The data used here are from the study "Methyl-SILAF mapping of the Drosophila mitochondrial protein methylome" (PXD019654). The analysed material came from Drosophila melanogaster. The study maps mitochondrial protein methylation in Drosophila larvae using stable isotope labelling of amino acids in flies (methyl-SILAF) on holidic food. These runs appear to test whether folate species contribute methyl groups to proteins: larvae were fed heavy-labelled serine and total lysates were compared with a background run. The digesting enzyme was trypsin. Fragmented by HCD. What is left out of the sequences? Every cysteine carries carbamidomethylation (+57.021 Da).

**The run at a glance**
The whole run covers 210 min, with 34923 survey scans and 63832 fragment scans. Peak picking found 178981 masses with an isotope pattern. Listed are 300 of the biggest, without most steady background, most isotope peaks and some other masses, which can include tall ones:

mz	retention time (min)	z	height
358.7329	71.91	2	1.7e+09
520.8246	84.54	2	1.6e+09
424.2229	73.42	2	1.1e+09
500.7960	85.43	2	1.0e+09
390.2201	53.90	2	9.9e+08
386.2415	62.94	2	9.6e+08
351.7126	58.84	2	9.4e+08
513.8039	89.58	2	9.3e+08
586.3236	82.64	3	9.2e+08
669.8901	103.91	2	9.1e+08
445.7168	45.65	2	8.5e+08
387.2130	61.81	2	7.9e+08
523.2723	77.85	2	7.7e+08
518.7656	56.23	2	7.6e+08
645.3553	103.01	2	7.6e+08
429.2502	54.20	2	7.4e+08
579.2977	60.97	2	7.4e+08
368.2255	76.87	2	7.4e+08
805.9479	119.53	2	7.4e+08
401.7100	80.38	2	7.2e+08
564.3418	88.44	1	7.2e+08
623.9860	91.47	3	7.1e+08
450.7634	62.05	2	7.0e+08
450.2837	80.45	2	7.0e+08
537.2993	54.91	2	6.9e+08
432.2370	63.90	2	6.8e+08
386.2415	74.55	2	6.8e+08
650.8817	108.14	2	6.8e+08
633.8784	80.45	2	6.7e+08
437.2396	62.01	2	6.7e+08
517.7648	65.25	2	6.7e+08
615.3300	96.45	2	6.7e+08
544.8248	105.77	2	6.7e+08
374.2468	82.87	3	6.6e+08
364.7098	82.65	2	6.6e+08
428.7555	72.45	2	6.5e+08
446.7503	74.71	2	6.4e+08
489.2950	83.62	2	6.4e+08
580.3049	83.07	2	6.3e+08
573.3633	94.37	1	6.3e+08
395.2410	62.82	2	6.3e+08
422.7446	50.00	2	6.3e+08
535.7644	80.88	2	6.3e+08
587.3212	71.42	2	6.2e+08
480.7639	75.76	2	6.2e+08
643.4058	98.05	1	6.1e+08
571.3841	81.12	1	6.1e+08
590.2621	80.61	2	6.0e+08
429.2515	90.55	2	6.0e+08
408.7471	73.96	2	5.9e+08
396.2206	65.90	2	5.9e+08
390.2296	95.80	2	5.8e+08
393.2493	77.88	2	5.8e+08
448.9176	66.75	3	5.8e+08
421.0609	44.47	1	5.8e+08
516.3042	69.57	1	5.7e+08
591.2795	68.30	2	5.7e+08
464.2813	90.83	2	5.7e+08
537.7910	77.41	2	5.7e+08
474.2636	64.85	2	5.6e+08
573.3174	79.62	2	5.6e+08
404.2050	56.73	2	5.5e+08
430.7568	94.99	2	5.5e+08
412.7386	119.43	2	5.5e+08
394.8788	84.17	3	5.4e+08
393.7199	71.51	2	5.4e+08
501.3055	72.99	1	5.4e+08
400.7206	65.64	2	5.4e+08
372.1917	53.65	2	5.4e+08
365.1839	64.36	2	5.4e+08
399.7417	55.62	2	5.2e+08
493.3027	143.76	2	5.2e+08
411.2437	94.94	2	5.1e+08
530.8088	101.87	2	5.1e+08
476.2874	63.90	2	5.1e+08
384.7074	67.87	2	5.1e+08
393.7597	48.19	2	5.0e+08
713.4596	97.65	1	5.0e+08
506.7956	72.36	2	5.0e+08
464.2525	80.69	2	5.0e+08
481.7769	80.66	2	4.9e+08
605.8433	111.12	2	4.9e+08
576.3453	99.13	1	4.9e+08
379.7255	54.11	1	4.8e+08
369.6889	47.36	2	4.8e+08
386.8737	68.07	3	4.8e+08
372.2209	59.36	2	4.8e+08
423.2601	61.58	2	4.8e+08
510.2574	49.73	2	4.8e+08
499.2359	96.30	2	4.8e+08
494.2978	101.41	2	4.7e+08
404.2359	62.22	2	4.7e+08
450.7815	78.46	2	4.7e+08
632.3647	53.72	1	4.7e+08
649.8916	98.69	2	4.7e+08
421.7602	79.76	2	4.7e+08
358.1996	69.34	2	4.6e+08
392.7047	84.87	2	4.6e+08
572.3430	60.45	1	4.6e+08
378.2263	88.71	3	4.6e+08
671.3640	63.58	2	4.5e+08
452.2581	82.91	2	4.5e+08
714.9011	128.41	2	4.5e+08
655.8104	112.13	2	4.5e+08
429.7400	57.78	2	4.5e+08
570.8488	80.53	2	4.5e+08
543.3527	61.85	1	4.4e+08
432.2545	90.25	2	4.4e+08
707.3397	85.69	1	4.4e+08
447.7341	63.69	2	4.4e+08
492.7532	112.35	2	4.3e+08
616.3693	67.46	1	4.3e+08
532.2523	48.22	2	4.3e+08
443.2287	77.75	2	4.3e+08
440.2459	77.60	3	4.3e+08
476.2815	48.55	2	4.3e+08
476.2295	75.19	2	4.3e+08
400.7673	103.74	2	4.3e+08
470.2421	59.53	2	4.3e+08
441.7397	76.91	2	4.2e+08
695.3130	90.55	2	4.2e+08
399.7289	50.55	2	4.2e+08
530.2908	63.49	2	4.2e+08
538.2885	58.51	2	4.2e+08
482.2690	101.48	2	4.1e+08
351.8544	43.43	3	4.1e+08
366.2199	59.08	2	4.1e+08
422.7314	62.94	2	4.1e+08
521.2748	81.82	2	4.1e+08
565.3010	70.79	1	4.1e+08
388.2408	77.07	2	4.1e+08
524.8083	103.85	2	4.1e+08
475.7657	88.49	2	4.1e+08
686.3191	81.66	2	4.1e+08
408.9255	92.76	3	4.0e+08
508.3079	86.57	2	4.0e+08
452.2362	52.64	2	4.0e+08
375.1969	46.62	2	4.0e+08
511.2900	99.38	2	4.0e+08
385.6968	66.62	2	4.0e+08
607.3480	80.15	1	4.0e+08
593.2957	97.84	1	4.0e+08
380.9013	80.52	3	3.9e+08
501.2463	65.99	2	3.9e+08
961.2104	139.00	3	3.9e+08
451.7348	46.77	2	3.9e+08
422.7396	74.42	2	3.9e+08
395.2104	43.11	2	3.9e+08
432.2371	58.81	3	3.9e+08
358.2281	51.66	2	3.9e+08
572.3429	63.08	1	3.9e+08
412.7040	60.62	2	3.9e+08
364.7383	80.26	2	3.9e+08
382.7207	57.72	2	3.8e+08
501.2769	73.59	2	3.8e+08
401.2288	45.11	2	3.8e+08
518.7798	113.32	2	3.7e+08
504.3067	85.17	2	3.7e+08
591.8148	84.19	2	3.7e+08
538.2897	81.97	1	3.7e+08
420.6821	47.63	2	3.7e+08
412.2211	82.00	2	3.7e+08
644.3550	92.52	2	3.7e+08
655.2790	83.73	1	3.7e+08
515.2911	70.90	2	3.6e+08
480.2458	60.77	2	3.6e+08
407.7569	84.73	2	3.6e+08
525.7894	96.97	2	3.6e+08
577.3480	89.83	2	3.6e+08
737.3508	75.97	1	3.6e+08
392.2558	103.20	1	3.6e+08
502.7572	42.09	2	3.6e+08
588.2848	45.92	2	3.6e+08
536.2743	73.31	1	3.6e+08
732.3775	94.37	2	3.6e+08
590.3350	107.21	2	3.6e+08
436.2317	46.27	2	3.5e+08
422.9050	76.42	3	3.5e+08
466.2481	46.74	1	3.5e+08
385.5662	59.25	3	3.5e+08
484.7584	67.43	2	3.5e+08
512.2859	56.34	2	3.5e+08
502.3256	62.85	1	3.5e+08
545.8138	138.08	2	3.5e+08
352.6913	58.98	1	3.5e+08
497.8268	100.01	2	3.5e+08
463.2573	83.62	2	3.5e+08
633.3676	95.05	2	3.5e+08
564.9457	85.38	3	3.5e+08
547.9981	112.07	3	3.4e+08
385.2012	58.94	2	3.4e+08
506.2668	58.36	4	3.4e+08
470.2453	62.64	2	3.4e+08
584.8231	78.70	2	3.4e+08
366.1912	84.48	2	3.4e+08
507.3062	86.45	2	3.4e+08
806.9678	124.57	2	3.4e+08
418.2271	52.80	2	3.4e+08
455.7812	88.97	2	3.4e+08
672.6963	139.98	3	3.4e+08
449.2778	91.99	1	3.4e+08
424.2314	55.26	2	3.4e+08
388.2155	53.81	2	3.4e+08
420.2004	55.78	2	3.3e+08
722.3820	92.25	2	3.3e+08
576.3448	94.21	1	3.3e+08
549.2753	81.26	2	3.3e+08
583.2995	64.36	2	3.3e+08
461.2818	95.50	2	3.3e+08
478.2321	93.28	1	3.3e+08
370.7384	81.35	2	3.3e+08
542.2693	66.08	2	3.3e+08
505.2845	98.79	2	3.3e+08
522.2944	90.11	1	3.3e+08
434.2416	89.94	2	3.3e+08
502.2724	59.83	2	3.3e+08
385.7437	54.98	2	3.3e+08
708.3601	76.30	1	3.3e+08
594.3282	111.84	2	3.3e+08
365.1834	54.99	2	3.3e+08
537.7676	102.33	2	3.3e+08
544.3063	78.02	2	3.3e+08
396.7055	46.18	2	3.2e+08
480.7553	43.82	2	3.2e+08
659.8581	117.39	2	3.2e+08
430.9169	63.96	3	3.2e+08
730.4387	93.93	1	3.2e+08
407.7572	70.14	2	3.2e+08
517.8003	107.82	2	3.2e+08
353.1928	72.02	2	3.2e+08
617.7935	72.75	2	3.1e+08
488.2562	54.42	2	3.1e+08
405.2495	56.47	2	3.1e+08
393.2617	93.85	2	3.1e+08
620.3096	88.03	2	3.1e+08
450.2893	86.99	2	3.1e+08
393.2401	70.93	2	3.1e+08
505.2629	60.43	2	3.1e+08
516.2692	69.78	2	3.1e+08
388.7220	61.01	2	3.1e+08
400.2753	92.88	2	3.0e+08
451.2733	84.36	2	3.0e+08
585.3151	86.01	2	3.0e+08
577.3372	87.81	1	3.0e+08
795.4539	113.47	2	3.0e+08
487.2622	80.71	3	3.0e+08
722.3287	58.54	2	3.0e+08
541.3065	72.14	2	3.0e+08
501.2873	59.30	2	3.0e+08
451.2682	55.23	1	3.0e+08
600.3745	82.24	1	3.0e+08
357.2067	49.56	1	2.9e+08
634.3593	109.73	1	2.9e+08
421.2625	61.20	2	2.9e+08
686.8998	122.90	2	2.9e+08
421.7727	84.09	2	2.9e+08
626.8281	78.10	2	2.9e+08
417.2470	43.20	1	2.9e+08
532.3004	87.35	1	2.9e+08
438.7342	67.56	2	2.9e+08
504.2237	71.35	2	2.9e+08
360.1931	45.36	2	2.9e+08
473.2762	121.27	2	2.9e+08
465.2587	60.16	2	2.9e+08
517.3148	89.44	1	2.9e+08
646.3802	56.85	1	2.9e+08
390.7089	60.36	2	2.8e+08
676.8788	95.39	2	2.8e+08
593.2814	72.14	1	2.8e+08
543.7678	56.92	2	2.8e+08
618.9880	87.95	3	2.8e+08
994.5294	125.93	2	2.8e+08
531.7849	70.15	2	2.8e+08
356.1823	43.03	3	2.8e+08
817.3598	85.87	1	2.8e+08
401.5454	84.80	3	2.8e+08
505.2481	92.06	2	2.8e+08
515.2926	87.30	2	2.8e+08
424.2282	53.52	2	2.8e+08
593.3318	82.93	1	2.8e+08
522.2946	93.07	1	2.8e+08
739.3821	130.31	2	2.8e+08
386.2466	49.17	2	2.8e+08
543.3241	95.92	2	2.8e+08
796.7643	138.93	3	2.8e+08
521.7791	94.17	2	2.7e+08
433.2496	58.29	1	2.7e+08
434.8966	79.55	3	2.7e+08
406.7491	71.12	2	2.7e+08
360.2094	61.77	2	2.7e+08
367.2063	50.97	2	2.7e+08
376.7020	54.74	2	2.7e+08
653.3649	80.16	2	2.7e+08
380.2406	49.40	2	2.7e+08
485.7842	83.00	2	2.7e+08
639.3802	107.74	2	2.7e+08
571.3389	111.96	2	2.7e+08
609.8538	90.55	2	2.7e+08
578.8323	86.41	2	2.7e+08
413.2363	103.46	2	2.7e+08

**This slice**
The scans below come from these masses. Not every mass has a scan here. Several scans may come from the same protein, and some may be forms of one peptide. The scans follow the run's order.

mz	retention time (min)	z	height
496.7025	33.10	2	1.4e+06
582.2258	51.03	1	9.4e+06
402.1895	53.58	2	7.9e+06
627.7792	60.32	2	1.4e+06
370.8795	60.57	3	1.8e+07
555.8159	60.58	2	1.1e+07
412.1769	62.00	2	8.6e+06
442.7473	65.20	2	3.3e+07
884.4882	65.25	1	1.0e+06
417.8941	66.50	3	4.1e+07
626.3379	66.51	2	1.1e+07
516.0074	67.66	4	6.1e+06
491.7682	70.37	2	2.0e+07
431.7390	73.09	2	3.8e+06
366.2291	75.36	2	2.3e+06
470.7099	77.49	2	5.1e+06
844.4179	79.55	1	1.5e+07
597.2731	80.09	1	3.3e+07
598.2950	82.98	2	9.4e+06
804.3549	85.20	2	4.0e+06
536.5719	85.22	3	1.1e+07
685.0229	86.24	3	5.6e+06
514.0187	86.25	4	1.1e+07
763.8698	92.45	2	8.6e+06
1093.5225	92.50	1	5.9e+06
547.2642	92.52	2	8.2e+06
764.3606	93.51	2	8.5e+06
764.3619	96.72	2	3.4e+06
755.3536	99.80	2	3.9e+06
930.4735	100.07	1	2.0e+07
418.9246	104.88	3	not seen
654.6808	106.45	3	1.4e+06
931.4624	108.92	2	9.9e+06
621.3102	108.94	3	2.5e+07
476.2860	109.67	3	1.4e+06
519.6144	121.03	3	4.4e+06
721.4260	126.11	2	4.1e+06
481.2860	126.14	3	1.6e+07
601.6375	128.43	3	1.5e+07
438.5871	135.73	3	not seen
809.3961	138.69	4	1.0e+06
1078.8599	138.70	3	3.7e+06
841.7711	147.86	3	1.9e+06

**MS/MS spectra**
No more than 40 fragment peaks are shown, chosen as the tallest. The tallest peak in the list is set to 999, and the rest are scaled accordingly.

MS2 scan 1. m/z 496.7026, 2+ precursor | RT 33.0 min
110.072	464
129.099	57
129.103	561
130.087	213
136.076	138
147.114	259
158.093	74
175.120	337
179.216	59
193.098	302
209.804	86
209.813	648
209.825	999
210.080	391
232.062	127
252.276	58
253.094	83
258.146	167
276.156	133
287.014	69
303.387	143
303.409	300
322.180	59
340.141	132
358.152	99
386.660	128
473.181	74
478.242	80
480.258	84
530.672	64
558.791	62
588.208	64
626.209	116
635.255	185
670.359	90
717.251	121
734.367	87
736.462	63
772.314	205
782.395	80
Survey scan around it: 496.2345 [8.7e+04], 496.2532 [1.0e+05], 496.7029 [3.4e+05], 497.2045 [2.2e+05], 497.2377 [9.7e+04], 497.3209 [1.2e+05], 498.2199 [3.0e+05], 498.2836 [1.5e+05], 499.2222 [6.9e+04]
Proposed peptide: GYHDDEEK
Confidence: 99%
Peaks accounted for: 129.103 [y1-H2O+], 110.072 [imm(H)], 193.098 [a2+], 147.114 [y1+], 130.087 [y1-NH3+], 772.314 [y6+], 635.255 [y5+], 258.146 [y2-H2O+], 136.076 [imm(Y)], 276.156 [y2+], 340.141 [b3-H2O+], 386.660 [y6++], 717.251 [b6+], 358.152 [b3+], 473.181 [b4+], 588.208 [b5+]

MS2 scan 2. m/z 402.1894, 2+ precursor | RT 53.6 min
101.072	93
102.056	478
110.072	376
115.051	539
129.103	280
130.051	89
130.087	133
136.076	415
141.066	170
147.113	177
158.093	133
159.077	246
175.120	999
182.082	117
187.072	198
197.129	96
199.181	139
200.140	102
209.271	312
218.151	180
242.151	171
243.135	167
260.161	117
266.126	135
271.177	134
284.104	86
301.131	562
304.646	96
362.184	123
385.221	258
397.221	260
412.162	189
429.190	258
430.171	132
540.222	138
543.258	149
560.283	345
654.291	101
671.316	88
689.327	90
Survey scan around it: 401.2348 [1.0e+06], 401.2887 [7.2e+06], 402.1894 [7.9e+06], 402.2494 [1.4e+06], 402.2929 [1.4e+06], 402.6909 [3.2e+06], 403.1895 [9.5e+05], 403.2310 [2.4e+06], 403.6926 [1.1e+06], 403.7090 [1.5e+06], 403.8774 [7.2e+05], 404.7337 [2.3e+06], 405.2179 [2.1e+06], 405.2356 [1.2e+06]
Proposed peptide: GGEYHQL
Confidence: 98%
Peaks accounted for: 115.051 [b2+], 102.056 [imm(E)], 136.076 [imm(Y)], 110.072 [imm(H)], 560.283 [y4+], 397.221 [y3+], 429.190 [internal YHQ], 412.162 [internal EYH-H2O], 242.151 [y2-H2O+], 243.135 [y2-NH3+], 543.258 [y4-NH3+], 430.171 [internal EYH], 260.161 [y2+], 101.072 [imm(Q)], 689.327 [y5+], 671.316 [y5-H2O+]

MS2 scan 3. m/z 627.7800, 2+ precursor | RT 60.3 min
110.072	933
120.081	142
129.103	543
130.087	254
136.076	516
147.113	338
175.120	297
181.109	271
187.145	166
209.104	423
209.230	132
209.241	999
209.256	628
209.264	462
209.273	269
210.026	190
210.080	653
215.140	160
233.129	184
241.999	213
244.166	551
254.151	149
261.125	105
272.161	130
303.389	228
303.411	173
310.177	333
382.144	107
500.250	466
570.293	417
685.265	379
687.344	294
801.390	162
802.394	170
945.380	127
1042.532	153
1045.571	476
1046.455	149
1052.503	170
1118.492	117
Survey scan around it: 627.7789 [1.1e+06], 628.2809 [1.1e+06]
Proposed peptide: HADTMEPYYK
Confidence: 75%
Peaks accounted for: 110.072 [imm(H)], 129.103 [y1-H2O+], 136.076 [imm(Y)], 209.104 [b2+], 570.293 [y4+], 685.265 [b6+], 147.113 [y1+], 310.177 [y2+], 181.109 [a2+], 130.087 [y1-NH3+], 1046.455 [y8+], 945.380 [b8+]

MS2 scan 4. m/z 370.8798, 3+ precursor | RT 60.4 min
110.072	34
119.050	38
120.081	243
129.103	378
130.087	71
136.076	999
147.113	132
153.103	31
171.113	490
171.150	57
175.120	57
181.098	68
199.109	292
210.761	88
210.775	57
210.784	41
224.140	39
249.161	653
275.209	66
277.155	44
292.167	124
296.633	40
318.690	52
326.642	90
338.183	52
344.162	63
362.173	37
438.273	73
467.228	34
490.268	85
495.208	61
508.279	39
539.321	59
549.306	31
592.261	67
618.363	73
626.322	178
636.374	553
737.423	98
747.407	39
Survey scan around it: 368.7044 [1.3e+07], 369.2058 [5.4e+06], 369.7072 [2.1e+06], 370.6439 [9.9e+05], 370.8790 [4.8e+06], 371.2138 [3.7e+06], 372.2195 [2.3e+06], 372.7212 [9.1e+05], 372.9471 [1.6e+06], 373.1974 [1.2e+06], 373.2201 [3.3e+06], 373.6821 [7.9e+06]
Proposed peptide: YIPTPTYKK
Confidence: 99%
Peaks accounted for: 136.076 [imm(Y)], 249.161 [a2+], 636.374 [y5+], 171.113 [internal PT-CO], 129.103 [y1-H2O+], 199.109 [internal PT], 147.113 [y1+], 292.167 [internal YK], 737.423 [y6+], 490.268 [internal PTYK], 438.273 [y3+], 618.363 [y5-H2O+], 130.087 [y1-NH3+], 181.098 [internal PT-H2O], 275.209 [y2+], 344.162 [internal PTY-H2O], 539.321 [y4+], 318.690 [y5++], 277.155 [b2+], 362.173 [internal PTY]

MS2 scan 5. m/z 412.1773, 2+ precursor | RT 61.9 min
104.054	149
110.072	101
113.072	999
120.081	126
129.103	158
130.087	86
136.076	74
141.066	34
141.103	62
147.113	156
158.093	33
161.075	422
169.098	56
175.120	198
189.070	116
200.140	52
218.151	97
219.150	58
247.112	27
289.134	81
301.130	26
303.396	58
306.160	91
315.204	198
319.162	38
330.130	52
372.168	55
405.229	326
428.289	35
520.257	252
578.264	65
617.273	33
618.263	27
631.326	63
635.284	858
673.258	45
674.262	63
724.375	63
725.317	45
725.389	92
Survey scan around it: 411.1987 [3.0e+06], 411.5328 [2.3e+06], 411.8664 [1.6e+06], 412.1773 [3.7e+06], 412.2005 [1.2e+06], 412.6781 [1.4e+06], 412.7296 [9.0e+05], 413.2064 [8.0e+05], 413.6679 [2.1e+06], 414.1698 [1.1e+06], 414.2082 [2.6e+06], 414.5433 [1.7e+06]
Proposed peptide: GMDDVMR
Confidence: 99%
Peaks accounted for: 635.284 [y5+], 161.075 [a2+], 405.229 [y3+], 520.257 [y4+], 175.120 [y1+], 104.054 [imm(M)], 189.070 [b2+], 306.160 [y2+], 289.134 [y2-NH3+], 330.130 [internal DDV], 617.273 [y5-H2O+], 158.093 [y1-NH3+], 618.263 [y5-NH3+]

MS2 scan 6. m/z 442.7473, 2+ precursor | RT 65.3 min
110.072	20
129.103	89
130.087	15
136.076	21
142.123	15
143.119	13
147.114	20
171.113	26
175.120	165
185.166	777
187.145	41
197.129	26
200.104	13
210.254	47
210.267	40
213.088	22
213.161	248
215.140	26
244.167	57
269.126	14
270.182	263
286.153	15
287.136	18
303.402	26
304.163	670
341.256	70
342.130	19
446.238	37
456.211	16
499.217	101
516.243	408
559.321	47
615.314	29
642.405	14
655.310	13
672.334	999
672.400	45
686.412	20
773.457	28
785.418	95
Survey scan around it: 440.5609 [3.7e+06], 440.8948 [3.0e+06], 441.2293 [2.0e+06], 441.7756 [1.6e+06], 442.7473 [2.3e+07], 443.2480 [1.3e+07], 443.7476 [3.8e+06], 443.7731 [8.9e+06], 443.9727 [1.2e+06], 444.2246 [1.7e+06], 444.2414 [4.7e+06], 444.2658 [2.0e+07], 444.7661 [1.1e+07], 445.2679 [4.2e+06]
Proposed peptide: VIGVPDER
Confidence: 99%
Peaks accounted for: 672.334 [y6+], 185.166 [a2+], 304.163 [y2+], 516.243 [y4+], 270.182 [b3+], 213.161 [b2+], 175.120 [y1+], 499.217 [y4-NH3+], 785.418 [y7+], 615.314 [y5+], 197.129 [internal VP], 171.113 [internal IG], 213.088 [internal PD], 342.130 [internal PDE], 287.136 [y2-NH3+], 286.153 [y2-H2O+], 655.310 [y6-NH3+], 143.119 [internal IG-CO]

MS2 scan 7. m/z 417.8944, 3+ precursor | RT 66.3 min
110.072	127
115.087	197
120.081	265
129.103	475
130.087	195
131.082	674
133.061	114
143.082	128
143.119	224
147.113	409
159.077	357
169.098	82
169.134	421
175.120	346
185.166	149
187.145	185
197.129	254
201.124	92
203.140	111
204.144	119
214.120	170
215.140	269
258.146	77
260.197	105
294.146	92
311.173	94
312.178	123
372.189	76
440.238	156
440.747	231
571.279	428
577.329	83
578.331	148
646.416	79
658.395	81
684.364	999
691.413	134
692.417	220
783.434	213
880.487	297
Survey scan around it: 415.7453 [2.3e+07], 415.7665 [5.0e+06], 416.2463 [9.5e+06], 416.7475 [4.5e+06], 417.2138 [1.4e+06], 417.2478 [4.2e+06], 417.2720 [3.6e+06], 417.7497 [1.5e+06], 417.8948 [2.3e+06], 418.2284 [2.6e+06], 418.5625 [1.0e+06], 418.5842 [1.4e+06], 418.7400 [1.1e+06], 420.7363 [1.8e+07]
Proposed peptide: SAVNPVLMQHR
Confidence: 99%
Peaks accounted for: 684.364 [y5+], 131.082 [a2+], 571.279 [y4+], 169.134 [internal PV-CO], 159.077 [b2+], 175.120 [y1+], 880.487 [y7+], 197.129 [internal PV], 440.747 [y7++], 783.434 [y6+], 214.120 [internal VN], 440.238 [y3+], 110.072 [imm(H)], 312.178 [y2+], 311.173 [internal VNP], 258.146 [b3+], 372.189 [b4+]

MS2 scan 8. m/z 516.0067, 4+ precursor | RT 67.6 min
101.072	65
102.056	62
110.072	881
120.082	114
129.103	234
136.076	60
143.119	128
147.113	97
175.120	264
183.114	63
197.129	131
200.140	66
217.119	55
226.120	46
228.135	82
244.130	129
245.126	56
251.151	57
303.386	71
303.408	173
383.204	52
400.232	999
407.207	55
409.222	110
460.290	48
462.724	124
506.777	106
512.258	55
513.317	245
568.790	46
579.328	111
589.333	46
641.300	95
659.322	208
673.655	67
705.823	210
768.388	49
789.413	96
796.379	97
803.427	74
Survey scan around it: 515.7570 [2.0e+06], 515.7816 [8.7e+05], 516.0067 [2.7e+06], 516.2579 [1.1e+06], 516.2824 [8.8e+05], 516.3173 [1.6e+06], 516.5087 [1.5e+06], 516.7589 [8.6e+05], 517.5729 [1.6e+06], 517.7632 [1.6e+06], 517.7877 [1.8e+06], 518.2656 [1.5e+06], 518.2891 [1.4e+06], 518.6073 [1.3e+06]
Proposed peptide: MREIEHQVEEEHLPQR picked at isotope +1
Confidence: 99%
Peaks accounted for: 400.232 [y3+], 110.072 [imm(H)], 175.120 [y1+], 513.317 [y4+], 705.823 [b11++], 659.322 [b5+], 462.724 [b7++], 796.379 [b6+], 641.300 [b10++], 228.135 [internal QV], 200.140 [internal QV-CO], 101.072 [imm(Q)], 102.056 [imm(E)], 251.151 [internal HL], 512.258 [b8++], 383.204 [y3-NH3+], 768.388 [a6+], 226.120 [internal PQ], 568.790 [y9++]

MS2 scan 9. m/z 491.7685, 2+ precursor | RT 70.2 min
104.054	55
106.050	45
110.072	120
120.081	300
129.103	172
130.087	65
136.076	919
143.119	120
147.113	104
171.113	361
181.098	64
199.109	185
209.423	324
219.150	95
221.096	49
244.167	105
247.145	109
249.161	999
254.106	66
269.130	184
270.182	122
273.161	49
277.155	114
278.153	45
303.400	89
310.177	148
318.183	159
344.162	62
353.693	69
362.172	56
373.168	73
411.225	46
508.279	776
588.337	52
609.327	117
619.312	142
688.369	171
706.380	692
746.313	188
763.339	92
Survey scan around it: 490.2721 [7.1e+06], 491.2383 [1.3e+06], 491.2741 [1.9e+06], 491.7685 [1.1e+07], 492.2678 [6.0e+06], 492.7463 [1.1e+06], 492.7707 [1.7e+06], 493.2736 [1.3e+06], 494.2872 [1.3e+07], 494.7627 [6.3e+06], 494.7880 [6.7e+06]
Compared with scan 4, this peptide measures about 128.10 Da lighter. Shared peaks include scan 4's b2+ and y1+. Shifted by that mass: that scan's y3+ to 310.177 (y2+ here), y4+ to 411.225 (y3+ here), y5+ to 508.279 (y4+ here), y6+ to 609.327 (y5+ here).
Proposed peptide: YIPTPTYK
Confidence: 99%
Peaks accounted for: 249.161 [a2+], 136.076 [imm(Y)], 508.279 [y4+], 706.380 [y6+], 171.113 [internal PT-CO], 199.109 [internal PT], 129.103 [y1-H2O+], 688.369 [y6-H2O+], 310.177 [y2+], 609.327 [y5+], 277.155 [b2+], 147.113 [y1+], 353.693 [y6++], 130.087 [y1-NH3+], 181.098 [internal PT-H2O], 344.162 [internal PTY-H2O], 362.172 [internal PTY], 411.225 [y3+]

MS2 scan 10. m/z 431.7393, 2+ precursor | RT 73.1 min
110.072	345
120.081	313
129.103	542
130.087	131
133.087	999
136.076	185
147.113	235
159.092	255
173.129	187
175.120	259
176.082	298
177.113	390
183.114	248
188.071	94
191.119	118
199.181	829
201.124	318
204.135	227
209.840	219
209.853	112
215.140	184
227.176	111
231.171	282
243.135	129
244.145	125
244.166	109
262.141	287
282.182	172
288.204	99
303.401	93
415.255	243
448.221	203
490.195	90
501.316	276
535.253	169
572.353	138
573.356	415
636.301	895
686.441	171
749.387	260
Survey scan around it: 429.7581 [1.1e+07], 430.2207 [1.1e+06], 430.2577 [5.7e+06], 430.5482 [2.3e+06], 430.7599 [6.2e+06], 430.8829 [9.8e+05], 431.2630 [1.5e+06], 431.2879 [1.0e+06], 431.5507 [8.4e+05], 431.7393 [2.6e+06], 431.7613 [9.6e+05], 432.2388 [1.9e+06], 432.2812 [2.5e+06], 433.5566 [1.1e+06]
Proposed peptide: IITSWDK
Confidence: 99%
Peaks accounted for: 636.301 [y5+], 199.181 [a2+], 129.103 [y1-H2O+], 262.141 [y2+], 749.387 [y6+], 159.092 [imm(W)], 415.255 [b4+], 147.113 [y1+], 448.221 [y3+], 535.253 [y4+], 130.087 [y1-NH3+], 227.176 [b2+], 490.195 [internal TSWD]

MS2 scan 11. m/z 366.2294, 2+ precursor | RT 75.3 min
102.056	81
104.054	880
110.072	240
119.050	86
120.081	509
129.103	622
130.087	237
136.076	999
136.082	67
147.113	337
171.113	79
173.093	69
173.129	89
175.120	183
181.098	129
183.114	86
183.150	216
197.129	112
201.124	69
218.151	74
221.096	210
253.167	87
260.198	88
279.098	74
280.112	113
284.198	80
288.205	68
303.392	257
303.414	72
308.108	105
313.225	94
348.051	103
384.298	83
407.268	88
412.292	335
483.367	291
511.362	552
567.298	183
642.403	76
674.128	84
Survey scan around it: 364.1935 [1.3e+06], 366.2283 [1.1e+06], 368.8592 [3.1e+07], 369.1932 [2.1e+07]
Proposed peptide: KLAVVMA
Confidence: 90%
Peaks accounted for: 104.054 [imm(M)], 511.362 [b5+], 412.292 [b4+], 483.367 [a5+], 221.096 [y2+], 313.225 [b3+], 384.298 [a4+], 284.198 [internal LAV], 642.403 [b6+]

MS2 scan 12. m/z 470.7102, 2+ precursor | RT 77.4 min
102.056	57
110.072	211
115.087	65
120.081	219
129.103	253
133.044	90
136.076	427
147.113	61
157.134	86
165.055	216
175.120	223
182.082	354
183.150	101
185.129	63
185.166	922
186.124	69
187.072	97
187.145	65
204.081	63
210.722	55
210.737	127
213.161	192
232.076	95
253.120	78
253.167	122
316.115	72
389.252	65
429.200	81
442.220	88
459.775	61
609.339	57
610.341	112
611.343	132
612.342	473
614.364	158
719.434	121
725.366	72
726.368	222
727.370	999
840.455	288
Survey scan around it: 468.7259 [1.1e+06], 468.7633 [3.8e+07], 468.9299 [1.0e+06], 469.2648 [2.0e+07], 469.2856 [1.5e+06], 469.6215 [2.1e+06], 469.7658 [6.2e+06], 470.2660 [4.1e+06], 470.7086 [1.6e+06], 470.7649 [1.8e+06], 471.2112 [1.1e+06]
Proposed peptide: LGEEVCAY
Confidence: 70%
Peaks accounted for: 136.076 [imm(Y)], 182.082 [y1+], 133.044 [imm(C(cam))], 429.200 [b4+], 253.120 [y2+], 102.056 [imm(E)]

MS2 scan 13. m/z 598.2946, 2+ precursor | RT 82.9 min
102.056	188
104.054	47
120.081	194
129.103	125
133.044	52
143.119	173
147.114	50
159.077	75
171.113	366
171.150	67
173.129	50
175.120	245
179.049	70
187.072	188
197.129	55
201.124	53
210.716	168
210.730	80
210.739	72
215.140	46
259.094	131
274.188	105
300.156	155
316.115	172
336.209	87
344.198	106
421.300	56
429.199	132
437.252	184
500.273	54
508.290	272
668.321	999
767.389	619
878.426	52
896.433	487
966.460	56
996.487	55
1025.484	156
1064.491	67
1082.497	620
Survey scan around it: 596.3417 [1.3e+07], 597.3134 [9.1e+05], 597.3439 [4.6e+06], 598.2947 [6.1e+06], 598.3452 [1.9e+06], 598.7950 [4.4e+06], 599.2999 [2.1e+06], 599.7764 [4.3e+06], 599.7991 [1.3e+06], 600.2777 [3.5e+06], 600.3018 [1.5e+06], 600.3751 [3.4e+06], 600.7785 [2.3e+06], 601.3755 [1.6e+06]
Proposed peptide: LGEEVCAYVR
Confidence: 99%
Peaks accounted for: 668.321 [y5+], 1082.497 [y9+], 767.389 [y6+], 896.433 [y7+], 171.113 [b2+], 508.290 [y4+], 175.120 [y1+], 187.072 [internal GE], 102.056 [imm(E)], 437.252 [y3+], 143.119 [a2+], 316.115 [internal GEE], 1025.484 [y8+], 300.156 [b3+], 429.199 [b4+], 259.094 [internal EE], 274.188 [y2+], 159.077 [internal GE-CO], 1064.491 [y9-H2O+], 133.044 [imm(C(cam))], 878.426 [y7-H2O+]

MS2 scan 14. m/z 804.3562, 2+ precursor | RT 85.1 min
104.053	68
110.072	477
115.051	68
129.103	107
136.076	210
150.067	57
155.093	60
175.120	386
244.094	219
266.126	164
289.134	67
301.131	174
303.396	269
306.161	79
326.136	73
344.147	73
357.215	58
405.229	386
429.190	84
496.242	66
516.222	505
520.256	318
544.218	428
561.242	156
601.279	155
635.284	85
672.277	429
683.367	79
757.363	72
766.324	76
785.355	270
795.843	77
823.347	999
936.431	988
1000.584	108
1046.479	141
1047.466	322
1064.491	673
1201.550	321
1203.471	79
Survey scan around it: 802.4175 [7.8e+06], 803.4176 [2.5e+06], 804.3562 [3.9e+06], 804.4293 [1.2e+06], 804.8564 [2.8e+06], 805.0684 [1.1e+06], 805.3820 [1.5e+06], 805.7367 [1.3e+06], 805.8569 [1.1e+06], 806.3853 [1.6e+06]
Compared with scan 5, the neutral mass is about 784.36 Da heavier. Recurring here: that scan's y1+, y2+, y3+, y4+ and y5+.
Proposed peptide: GGEYHQLGMDDVMR
Confidence: 99%
Peaks accounted for: 823.347 [y7+], 936.431 [y8+], 1064.491 [y9+], 516.222 [a5+], 110.072 [imm(H)], 672.277 [b6+], 544.218 [b5+], 175.120 [y1+], 405.229 [y3+], 1047.466 [y9-NH3+], 1201.550 [y10+], 520.256 [y4+], 785.355 [b7+], 244.094 [b3+], 136.076 [imm(Y)], 301.131 [internal YH], 266.126 [internal HQ], 601.279 [y10++], 1046.479 [y9-H2O+], 635.284 [y5+], 429.190 [internal YHQ], 1203.471 [b11+], 306.161 [y2+], 795.843 [prec-NH3++], 766.324 [y6+], 757.363 [a7+], 104.053 [imm(M)], 115.051 [b2+], 289.134 [y2-NH3+]

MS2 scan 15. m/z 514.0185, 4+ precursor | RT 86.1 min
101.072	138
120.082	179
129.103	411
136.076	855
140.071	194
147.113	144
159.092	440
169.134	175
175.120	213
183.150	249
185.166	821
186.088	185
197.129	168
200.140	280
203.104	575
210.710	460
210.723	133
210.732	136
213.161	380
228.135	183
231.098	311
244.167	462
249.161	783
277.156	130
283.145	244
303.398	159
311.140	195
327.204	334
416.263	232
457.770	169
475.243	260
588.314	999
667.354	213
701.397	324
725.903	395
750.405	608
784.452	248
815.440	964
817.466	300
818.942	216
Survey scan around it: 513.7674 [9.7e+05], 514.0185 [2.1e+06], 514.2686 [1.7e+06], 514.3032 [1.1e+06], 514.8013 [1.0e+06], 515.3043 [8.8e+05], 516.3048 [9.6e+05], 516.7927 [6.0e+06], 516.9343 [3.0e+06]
Proposed peptide: TEGQWPVRGGAEPVIHYR picked at isotope +1
Confidence: 90%
Peaks accounted for: 136.076 [imm(Y)], 203.104 [a2+], 159.092 [imm(W)], 725.903 [y13++], 231.098 [b2+], 475.243 [y3+], 784.452 [y6+], 818.942 [y14++], 175.120 [y1+], 186.088 [internal GGA], 101.072 [imm(Q)]

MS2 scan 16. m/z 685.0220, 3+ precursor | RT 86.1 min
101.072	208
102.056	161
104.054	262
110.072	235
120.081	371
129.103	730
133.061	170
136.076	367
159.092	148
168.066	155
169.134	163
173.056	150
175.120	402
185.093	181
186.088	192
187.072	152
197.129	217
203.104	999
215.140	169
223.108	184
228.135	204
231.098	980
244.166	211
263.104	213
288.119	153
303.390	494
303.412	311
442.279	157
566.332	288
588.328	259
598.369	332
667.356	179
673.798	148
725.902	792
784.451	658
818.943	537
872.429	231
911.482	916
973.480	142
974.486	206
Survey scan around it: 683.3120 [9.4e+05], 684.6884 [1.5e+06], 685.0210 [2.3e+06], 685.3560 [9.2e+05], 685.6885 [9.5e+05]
Proposed peptide: TEGQWPVRGGAEPVIHYR picked at isotope +1
Confidence: 90%
Peaks accounted for: 203.104 [a2+], 231.098 [b2+], 911.482 [y16++], 725.902 [y13++], 784.451 [y6+], 818.943 [y14++], 175.120 [y1+], 136.076 [imm(Y)], 588.328 [y4+], 110.072 [imm(H)], 197.129 [internal PV], 101.072 [imm(Q)], 186.088 [internal GQ], 169.134 [internal PV-CO], 102.056 [imm(E)], 288.119 [b3+], 187.072 [internal EG], 159.092 [imm(W)]

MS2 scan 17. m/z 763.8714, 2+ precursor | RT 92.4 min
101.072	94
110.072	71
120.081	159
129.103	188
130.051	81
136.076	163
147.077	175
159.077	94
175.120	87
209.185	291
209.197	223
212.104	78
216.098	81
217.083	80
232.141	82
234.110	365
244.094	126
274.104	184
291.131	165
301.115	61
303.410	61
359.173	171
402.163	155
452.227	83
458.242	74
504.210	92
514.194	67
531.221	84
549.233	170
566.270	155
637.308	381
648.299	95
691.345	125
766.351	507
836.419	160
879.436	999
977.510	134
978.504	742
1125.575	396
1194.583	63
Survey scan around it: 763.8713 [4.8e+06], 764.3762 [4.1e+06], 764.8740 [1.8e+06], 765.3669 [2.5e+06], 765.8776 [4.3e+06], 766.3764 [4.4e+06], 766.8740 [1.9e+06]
Proposed peptide: TGDQFVLEANGYGR
Confidence: 99%
Peaks accounted for: 879.436 [y8+], 978.504 [y9+], 766.351 [y7+], 1125.575 [y10+], 637.308 [y6+], 274.104 [b3+], 549.233 [b5+], 136.076 [imm(Y)], 120.081 [imm(F)], 566.270 [y5+], 402.163 [b4+], 244.094 [internal DQ], 648.299 [b6+], 159.077 [b2+], 101.072 [imm(Q)], 175.120 [y1+], 531.221 [b5-H2O+], 452.227 [y4+], 232.141 [y2+], 216.098 [internal DQ-CO], 301.115 [internal GDQ]

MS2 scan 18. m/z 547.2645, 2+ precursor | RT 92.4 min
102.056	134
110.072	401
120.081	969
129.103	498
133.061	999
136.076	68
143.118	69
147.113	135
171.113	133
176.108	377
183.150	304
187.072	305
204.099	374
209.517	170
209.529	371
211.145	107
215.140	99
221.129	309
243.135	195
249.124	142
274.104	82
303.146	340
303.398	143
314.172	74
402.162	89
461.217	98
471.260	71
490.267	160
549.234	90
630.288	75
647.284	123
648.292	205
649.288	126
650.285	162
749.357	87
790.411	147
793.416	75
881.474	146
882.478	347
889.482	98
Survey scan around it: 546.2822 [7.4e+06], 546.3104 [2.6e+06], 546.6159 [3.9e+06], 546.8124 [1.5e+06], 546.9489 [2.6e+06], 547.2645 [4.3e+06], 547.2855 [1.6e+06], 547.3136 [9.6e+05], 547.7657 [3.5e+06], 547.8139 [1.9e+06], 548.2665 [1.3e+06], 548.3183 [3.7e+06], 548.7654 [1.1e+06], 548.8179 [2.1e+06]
Compared with scan 17, the neutral mass is about 433.21 Da lighter. Recurring here: scan 17's b3+, b4+ and b5+. Shifted by that mass: that scan's y5+ to 133.061 (y1+ here), y6+ to 204.099 (y2+ here).
Proposed peptide: TGDQFVLEAN
Confidence: 99%
Peaks accounted for: 133.061 [y1+], 120.081 [imm(F)], 204.099 [y2+], 187.072 [y2-NH3+], 102.056 [imm(E)], 549.234 [b5+], 402.162 [b4+], 274.104 [b3+], 630.288 [b6-H2O+], 314.172 [internal LEA]

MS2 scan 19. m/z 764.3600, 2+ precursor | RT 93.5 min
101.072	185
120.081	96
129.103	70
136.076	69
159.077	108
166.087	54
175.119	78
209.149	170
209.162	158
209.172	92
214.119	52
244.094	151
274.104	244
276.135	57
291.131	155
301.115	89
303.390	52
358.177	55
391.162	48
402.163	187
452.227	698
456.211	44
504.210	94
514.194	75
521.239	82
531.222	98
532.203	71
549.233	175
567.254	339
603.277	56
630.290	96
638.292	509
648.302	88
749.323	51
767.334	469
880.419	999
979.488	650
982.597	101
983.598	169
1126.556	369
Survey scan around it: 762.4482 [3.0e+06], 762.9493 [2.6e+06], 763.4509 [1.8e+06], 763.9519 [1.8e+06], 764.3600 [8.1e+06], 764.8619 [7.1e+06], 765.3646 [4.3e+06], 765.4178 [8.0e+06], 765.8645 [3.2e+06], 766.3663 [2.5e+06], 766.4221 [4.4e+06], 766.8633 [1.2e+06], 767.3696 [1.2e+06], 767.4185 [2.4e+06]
Against scan 17, the neutral mass is about 0.98 Da heavier. Shared peaks include that scan's b2+, b3+, b4+, b5+, b6+, y1+ and y4+. Moved by the same mass: that scan's y5+ to 567.254, y6+ to 638.292, y7+ to 767.334, y8+ to 880.419, y9+ to 979.488.
Proposed peptide: TGDQFVLEAN(deam)GYGR
Confidence: 99%
Peaks accounted for: 880.419 [y8+], 452.227 [y4+], 979.488 [y9+], 638.292 [y6+], 767.334 [y7+], 1126.556 [y10+], 567.254 [y5+], 274.104 [b3+], 402.163 [b4+], 101.072 [imm(Q)], 549.233 [b5+], 244.094 [internal DQ], 159.077 [b2+], 531.222 [b5-H2O+], 120.081 [imm(F)], 630.290 [b6-H2O+], 301.115 [internal GDQ], 648.302 [b6+], 521.239 [a5+], 175.119 [y1+], 532.203 [b5-NH3+], 136.076 [imm(Y)], 276.135 [internal QF], 749.323 [y7-H2O+], 391.162 [internal DQF]

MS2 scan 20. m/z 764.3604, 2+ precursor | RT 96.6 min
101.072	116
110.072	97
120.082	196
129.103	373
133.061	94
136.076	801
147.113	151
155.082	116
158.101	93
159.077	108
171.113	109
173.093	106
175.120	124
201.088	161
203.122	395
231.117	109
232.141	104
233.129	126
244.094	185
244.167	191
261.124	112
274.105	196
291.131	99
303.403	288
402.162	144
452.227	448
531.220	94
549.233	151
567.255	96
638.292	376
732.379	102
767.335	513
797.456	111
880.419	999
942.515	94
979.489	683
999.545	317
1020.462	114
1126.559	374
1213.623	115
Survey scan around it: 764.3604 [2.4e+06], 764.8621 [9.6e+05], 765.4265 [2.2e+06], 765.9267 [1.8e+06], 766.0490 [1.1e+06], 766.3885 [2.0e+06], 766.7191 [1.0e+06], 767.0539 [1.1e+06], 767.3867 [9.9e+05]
Same precursor as scan 19, but 3 min later. Recurring here: that scan's y1+, y4+, y5+, y6+, y7+, y8+, y9+ and y10+.
Proposed peptide: TGDQFVLEAN(deam)GYGR
Confidence: 99%
Peaks accounted for: 880.419 [y8+], 136.076 [imm(Y)], 979.489 [y9+], 767.335 [y7+], 452.227 [y4+], 638.292 [y6+], 1126.559 [y10+], 274.105 [b3+], 120.082 [imm(F)], 244.094 [internal DQ], 201.088 [internal EA], 549.233 [b5+], 402.162 [b4+], 175.120 [y1+], 101.072 [imm(Q)], 159.077 [b2+], 173.093 [internal EA-CO], 232.141 [y2+], 567.255 [y5+], 531.220 [b5-H2O+]

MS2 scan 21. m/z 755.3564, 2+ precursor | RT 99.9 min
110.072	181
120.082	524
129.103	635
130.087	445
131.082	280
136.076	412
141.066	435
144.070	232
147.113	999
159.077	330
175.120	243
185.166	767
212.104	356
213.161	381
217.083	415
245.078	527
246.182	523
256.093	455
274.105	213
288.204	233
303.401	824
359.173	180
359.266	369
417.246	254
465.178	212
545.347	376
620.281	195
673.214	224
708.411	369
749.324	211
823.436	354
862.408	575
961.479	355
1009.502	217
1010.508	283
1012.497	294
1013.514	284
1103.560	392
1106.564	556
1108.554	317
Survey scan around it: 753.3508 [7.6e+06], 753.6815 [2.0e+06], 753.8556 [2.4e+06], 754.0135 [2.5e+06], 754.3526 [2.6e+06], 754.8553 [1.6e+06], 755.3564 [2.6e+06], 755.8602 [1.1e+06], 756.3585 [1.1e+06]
Relative to scan 17, the neutral mass is about 17.03 Da lighter. The peaks in common include scan 17's b2+, b3+ and y1+. Shifted by that mass: scan 17's y6+ to 620.281, y7+ to 749.324, y8+ to 862.408, y10+ to 1108.554.
Proposed peptide: TGDQFVLEAN(-nh3)GYGR
Confidence: 70%
Peaks accounted for: 862.408 [y8+], 120.082 [imm(F)], 256.093 [b3-H2O+], 141.066 [b2-H2O+], 136.076 [imm(Y)], 159.077 [b2+], 1108.554 [y10+], 131.082 [a2+], 175.120 [y1+], 274.105 [b3+], 749.324 [y7+], 620.281 [y6+]

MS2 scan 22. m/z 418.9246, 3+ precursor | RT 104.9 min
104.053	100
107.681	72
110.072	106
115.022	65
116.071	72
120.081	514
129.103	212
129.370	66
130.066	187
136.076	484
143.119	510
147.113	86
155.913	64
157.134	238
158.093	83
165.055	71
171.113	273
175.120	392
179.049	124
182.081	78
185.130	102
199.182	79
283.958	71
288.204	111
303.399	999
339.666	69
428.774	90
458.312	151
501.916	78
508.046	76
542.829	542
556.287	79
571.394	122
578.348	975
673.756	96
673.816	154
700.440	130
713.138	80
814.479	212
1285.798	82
Proposed peptide: VALDRELGLLR
Confidence: 99%
Peaks accounted for: 578.348 [y10++], 542.829 [y9++], 143.119 [a2+], 175.120 [y1+], 171.113 [b2+], 157.134 [internal AL-CO], 458.312 [y4+], 700.440 [y6+], 571.394 [y5+], 288.204 [y2+], 185.130 [internal AL], 428.774 [y7++], 158.093 [y1-NH3+]

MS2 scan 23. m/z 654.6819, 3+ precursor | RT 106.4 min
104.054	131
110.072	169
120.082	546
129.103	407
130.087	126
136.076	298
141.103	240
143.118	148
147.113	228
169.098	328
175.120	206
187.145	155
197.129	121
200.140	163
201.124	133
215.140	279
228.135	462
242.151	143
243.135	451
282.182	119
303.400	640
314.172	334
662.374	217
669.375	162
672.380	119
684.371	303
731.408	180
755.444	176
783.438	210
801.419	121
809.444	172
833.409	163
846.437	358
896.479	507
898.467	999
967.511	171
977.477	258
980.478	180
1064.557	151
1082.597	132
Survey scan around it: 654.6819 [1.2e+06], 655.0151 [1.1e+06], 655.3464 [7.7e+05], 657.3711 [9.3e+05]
Proposed peptide: VRLEEGVDPASFTAETLK
Confidence: 99%
Peaks accounted for: 898.467 [b8+], 120.082 [imm(F)], 896.479 [y8+], 129.103 [y1-H2O+], 684.371 [b6+], 147.113 [y1+], 662.374 [y6+], 783.438 [b7+], 755.444 [a7+], 809.444 [y7+], 967.511 [y9+], 1064.557 [y10+], 130.087 [y1-NH3+]

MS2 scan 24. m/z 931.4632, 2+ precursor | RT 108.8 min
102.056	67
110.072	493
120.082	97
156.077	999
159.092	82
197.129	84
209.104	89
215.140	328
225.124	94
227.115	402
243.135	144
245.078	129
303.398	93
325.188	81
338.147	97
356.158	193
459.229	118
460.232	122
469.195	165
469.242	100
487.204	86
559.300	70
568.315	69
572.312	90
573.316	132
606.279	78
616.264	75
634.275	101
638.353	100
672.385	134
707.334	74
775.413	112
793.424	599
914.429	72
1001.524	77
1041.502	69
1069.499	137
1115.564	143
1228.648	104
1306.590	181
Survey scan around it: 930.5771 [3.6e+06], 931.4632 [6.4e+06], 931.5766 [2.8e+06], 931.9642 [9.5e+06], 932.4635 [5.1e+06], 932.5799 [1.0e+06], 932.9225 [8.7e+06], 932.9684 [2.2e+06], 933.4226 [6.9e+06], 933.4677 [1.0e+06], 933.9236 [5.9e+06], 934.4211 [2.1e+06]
Proposed peptide: EIEDFLNAHPQVIEAH
Confidence: 99%
Peaks accounted for: 156.077 [y1+], 793.424 [y7+], 110.072 [imm(H)], 227.115 [y2+], 215.140 [a2+], 356.158 [y3+], 469.195 [b4-H2O+], 243.135 [b2+], 1115.564 [y10+], 1069.499 [b9+], 245.078 [internal ED], 775.413 [y7-H2O+], 1228.648 [y11+], 634.275 [b5+], 469.242 [y4+], 638.353 [internal PQVIEA], 120.082 [imm(F)], 338.147 [y3-H2O+], 225.124 [b2-H2O+], 209.104 [y2-H2O+], 487.204 [b4+], 325.188 [internal PQV], 606.279 [a5+], 1001.524 [y9+], 616.264 [b5-H2O+], 914.429 [b8-H2O+], 568.315 [y5+], 1041.502 [a9+], 102.056 [a1+]

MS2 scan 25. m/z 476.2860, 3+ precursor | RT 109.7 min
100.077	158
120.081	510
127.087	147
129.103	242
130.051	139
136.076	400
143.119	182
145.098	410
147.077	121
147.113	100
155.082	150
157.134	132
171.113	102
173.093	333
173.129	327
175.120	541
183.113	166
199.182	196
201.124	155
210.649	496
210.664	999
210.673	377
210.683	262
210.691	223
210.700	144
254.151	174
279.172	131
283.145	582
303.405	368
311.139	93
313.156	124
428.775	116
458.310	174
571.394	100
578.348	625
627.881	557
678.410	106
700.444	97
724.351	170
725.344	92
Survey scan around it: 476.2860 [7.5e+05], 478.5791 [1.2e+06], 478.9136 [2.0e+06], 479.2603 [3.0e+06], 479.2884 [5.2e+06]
Compared with scan 22, the neutral mass is about 172.08 Da heavier. The peaks in common include scan 22's y1+, y4+, y5+, y6+, y7++ and y10++.
Proposed peptide: ATVALDRELGLLR
Confidence: 99%
Peaks accounted for: 578.348 [y10++], 627.881 [y11++], 175.120 [y1+], 145.098 [a2+], 173.093 [b2+], 254.151 [b3-H2O+], 458.310 [y4+], 155.082 [b2-H2O+], 428.775 [y7++], 678.410 [y12++], 571.394 [y5+], 700.444 [y6+]

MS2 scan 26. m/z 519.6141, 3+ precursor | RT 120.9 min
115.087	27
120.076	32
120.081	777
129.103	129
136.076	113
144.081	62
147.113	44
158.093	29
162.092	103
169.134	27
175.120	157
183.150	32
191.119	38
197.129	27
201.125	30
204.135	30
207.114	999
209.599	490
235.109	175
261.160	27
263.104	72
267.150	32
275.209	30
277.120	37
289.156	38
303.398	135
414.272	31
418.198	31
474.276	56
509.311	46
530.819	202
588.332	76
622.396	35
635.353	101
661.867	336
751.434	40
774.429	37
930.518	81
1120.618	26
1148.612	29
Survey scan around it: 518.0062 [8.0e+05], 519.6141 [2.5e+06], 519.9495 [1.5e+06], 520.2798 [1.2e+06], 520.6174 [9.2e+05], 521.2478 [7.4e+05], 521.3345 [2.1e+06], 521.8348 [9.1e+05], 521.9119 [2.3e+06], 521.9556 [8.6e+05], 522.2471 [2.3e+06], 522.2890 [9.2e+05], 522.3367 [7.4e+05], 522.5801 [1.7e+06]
Proposed peptide: SFFDLGVRPSLYR
Confidence: 99%
Peaks accounted for: 207.114 [a2+], 120.081 [imm(F)], 661.867 [y11++], 530.819 [y9++], 235.109 [b2+], 175.120 [y1+], 136.076 [imm(Y)], 635.353 [y5+], 930.518 [y8-NH3+], 588.332 [y10++], 263.104 [internal FD], 474.276 [y8++], 774.429 [y6-NH3+], 201.125 [internal SL], 158.093 [y1-NH3+]

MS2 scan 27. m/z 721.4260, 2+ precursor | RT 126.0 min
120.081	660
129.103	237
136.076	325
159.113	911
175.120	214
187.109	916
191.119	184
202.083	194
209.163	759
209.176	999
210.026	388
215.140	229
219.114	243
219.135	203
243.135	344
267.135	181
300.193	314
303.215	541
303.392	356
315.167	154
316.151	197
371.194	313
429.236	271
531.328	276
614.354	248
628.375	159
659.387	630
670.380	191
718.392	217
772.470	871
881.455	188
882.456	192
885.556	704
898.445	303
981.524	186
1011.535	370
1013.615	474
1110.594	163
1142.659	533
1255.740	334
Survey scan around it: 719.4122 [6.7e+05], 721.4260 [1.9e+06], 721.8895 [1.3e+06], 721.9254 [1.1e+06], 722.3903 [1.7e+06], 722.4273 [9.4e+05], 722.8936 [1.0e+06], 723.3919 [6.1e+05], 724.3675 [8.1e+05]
Proposed peptide: SVLEQLLQIDRK
Confidence: 99%
Peaks accounted for: 187.109 [b2+], 159.113 [a2+], 772.470 [y6+], 885.556 [y7+], 659.387 [y5+], 303.215 [y2+], 1142.659 [y9+], 1013.615 [y8+], 243.135 [internal LE], 1255.740 [y10+], 300.193 [b3+], 371.194 [internal LEQ], 531.328 [y4+], 429.236 [b4+], 129.103 [y1-H2O+], 215.140 [internal LE-CO], 670.380 [b6+], 628.375 [y10++]

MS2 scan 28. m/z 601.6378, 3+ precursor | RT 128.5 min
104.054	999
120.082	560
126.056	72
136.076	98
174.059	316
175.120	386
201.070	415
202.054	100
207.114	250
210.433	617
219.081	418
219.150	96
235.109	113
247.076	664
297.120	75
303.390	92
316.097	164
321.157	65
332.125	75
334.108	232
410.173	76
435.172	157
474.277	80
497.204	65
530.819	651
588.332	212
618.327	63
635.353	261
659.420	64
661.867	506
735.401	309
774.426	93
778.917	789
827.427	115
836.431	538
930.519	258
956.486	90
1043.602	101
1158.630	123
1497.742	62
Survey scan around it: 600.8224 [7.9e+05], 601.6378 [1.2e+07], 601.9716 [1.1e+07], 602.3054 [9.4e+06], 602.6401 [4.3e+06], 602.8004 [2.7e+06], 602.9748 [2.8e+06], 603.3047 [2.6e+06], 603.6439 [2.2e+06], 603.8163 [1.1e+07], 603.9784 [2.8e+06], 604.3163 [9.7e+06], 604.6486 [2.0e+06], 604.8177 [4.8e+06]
Compared with scan 26, the neutral mass is about 246.07 Da heavier. Shared peaks include scan 26's y1+, y5+, y8++, y9++, y10++ and y11++.
Proposed peptide: MDSFFDLGVRPSLYR
Confidence: 99%
Peaks accounted for: 104.054 [imm(M)], 778.917 [y13++], 247.076 [b2+], 530.819 [y9++], 120.082 [imm(F)], 836.431 [y14++], 661.867 [y11++], 219.081 [a2+], 175.120 [y1+], 735.401 [y12++], 635.353 [y5+], 930.519 [y8-NH3+], 207.114 [internal SF-CO], 334.108 [b3+], 588.332 [y10++], 316.097 [b3-H2O+], 1158.630 [y10-NH3+], 827.427 [y14-H2O++], 235.109 [internal SF], 1043.602 [y9-NH3+], 136.076 [imm(Y)], 774.426 [y6-NH3+], 474.277 [y8++], 410.173 [internal FFD], 497.204 [internal DSFF], 321.157 [y2-NH3+], 618.327 [y5-NH3+]

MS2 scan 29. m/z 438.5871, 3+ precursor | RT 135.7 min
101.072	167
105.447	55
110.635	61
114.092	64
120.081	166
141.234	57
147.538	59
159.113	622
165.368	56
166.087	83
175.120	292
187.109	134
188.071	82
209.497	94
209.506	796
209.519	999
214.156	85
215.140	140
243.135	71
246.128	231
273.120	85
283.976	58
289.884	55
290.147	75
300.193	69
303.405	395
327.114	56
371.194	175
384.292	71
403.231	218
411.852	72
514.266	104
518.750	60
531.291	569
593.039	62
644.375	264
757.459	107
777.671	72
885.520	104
Against scan 27, the neutral mass is about 128.10 Da lighter. Shared peaks include scan 27's b2+ and b3+. Shifted by that mass: that scan's y2+ to 175.120 (y1+ here), y4+ to 403.231 (y3+ here), y5+ to 531.291 (y4+ here), y6+ to 644.375 (y5+ here), y7+ to 757.459 (y6+ here).
Proposed peptide: SVLEQLLQIDR
Confidence: 99%
Peaks accounted for: 159.113 [a2+], 531.291 [y4+], 175.120 [y1+], 644.375 [y5+], 403.231 [y3+], 371.194 [internal LEQ], 101.072 [imm(Q)], 187.109 [b2+], 757.459 [y6+], 514.266 [y4-NH3+], 885.520 [y7+], 273.120 [y2-NH3+], 290.147 [y2+], 300.193 [b3+]

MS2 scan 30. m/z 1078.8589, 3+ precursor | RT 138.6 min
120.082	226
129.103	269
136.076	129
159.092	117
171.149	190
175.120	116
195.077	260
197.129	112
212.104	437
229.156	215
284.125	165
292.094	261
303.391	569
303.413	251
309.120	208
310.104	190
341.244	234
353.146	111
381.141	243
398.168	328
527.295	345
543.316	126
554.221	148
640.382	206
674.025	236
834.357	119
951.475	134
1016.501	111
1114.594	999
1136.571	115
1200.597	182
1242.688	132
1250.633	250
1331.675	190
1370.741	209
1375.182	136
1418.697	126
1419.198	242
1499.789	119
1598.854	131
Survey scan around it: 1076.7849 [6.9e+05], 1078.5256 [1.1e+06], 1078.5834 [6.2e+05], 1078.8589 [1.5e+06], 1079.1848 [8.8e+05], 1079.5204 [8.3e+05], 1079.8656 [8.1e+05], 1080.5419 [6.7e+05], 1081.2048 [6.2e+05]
Proposed peptide: NPDASSYVQQLESEWEGAKPFTELPGPTR picked at isotope +1
Confidence: 99%
Peaks accounted for: 1114.594 [y10+], 212.104 [b2+], 527.295 [y5+], 398.168 [b4+], 195.077 [b2-NH3+], 381.141 [b4-NH3+], 1419.198 [y25++ M+1], 120.082 [imm(F)], 1370.741 [y13+], 309.120 [b3-H2O+], 640.382 [y6+], 310.104 [b3-NH3+], 1331.675 [y23++], 1200.597 [y21++], 284.125 [internal PDA], 554.221 [b6-H2O+], 1375.182 [y24++], 951.475 [y17++], 1242.688 [y11+], 136.076 [imm(Y)], 1418.697 [y25++], 834.357 [b8+], 1499.789 [y14+], 159.092 [imm(W)], 175.120 [y1+], 1136.571 [y20++]

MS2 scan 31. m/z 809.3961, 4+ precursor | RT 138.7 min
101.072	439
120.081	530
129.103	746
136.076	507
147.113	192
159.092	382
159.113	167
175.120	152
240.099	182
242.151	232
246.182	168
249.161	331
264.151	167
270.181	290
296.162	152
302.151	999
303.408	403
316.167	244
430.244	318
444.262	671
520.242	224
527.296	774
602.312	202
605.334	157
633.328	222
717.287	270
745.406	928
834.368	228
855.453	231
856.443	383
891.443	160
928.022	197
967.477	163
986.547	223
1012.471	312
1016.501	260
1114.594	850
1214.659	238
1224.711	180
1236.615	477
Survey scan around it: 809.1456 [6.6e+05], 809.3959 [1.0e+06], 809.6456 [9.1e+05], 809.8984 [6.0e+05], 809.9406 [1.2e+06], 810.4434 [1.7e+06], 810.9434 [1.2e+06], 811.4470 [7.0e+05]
Proposed peptide: NPDASSYVQQLESEWEGAKPFTELPGPTR picked at isotope +1
Confidence: 60%
Peaks accounted for: 1114.594 [y10+], 527.296 [y5+], 444.262 [internal AKPF], 120.081 [imm(F)], 136.076 [imm(Y)], 101.072 [imm(Q)], 159.092 [imm(W)], 430.244 [y4+], 717.287 [b7-H2O+], 834.368 [b8+], 264.151 [y5++], 175.120 [y1+]

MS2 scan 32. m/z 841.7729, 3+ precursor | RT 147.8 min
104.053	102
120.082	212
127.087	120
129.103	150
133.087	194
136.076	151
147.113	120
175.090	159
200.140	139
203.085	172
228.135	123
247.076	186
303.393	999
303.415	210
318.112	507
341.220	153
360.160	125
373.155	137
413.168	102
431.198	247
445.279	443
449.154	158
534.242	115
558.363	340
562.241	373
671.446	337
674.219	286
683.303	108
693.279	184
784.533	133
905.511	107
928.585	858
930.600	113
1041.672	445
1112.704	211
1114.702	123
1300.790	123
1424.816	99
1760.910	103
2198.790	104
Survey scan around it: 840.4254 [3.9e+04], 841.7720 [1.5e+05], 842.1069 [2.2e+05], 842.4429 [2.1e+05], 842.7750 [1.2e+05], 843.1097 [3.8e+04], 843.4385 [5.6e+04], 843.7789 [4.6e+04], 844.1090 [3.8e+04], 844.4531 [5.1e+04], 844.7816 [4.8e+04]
Proposed peptide: AMDMLMGGVDTTSTAISGILLNLAK
Confidence: 99%
Peaks accounted for: 928.585 [y9+], 318.112 [b3+], 1041.672 [y10+], 445.279 [y4+], 562.241 [b5+], 558.363 [y5+], 671.446 [y6+], 1112.704 [y11+], 247.076 [internal MD], 693.279 [b6+], 203.085 [b2+], 175.090 [a2+], 449.154 [b4+], 341.220 [internal LLN], 129.103 [y1-H2O+], 200.140 [y2-H2O+], 784.533 [y7+], 360.160 [internal DML], 228.135 [internal LN], 1300.790 [y13+], 147.113 [y1+], 534.242 [a5+], 104.053 [imm(M)]

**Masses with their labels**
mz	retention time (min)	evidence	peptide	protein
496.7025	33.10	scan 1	GYHDDEEK	Acsf2
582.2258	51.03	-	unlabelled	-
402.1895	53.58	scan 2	GGEYHQL	Cyp12c1
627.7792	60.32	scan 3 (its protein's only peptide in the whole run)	HADTMEPYYK (uncertain)	Lsp1beta, if the peptide is right (rests on one peptide)
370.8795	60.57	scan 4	YIPTPTYKK	Cyp12c1
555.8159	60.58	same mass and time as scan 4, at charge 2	YIPTPTYKK	Cyp12c1
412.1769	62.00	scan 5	GMDDVMR	Cyp12c1
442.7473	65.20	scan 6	VIGVPDER	Acsf2
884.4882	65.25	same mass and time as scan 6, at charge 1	VIGVPDER	Acsf2
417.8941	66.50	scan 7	SAVNPVLMQHR	Cyp12c1
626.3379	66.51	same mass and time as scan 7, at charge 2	SAVNPVLMQHR	Cyp12c1
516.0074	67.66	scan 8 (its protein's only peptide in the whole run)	MREIEHQVEEEHLPQR picked at isotope +1	Tmem126 (rests on one peptide)
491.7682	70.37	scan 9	YIPTPTYK	Cyp12c1
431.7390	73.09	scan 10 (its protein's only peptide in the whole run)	IITSWDK	Tmem126 (rests on one peptide)
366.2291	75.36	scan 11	KLAVVMA	Cyp12c1
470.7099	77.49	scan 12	LGEEVCAY (uncertain)	Acsf2, if the peptide is right
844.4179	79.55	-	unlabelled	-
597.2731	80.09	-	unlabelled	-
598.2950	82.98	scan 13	LGEEVCAYVR	Acsf2
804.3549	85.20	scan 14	GGEYHQLGMDDVMR	Cyp12c1
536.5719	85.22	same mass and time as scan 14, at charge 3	GGEYHQLGMDDVMR	Cyp12c1
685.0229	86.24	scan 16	TEGQWPVRGGAEPVIHYR picked at isotope +1	Cyp12c1
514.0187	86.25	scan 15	TEGQWPVRGGAEPVIHYR picked at isotope +1	Cyp12c1
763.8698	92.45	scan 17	TGDQFVLEANGYGR	Acsf2
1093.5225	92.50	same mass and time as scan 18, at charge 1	TGDQFVLEAN	Acsf2
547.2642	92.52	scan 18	TGDQFVLEAN	Acsf2
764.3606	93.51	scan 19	TGDQFVLEAN(deam)GYGR	Acsf2
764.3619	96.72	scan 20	TGDQFVLEAN(deam)GYGR	Acsf2
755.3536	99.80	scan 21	TGDQFVLEAN(-nh3)GYGR (uncertain)	Acsf2, if the peptide is right
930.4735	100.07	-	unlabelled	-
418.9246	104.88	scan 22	VALDRELGLLR	Cyp12c1
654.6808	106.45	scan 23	VRLEEGVDPASFTAETLK	Acsf2
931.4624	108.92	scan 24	EIEDFLNAHPQVIEAH	Acsf2
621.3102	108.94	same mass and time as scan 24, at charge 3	EIEDFLNAHPQVIEAH	Acsf2
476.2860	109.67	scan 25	ATVALDRELGLLR	Cyp12c1
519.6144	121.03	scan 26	SFFDLGVRPSLYR	Cyp12c1
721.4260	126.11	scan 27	SVLEQLLQIDRK	Cyp12c1
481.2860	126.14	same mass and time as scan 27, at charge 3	SVLEQLLQIDRK	Cyp12c1
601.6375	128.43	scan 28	MDSFFDLGVRPSLYR	Cyp12c1
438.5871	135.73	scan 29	SVLEQLLQIDR	Cyp12c1
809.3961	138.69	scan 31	NPDASSYVQQLESEWEGAKPFTELPGPTR picked at isotope +1 (uncertain)	Cyp12c1, if the peptide is right
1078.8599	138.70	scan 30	NPDASSYVQQLESEWEGAKPFTELPGPTR picked at isotope +1	Cyp12c1
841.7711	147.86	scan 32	AMDMLMGGVDTTSTAISGILLNLAK	Cyp12c1

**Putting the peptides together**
- Scans 1, 6, 13, 17, 18, 19, 20, 23 and 24: 7 peptides of Medium-chain acyl-CoA ligase ACSF2, mitochondrial (Acsf2, Q9VMR6). These scans cover residues 440-447, 460-473 and 493-542 of its 593 residues. Scans 12 and 21 may belong here too.
- Scans 2, 4, 5, 7, 9, 11, 14, 15, 16, 22, 25, 26, 27, 28, 29, 30 and 32: 16 peptides of Probable cytochrome P450 12c1, mitochondrial (Cyp12c1, Q9VVR9). These scans cover residues 21-49, 59-72, 108-125, 151-161, 209-221, 240-263 and 300-341 of its 524 residues. Scan 31 may belong here too.
- Scans 8 and 10: 2 peptides of Transmembrane protein 126 (Tmem126, Q9VLM7). These scans cover residues 30-36 and 205-220 of its 223 residues.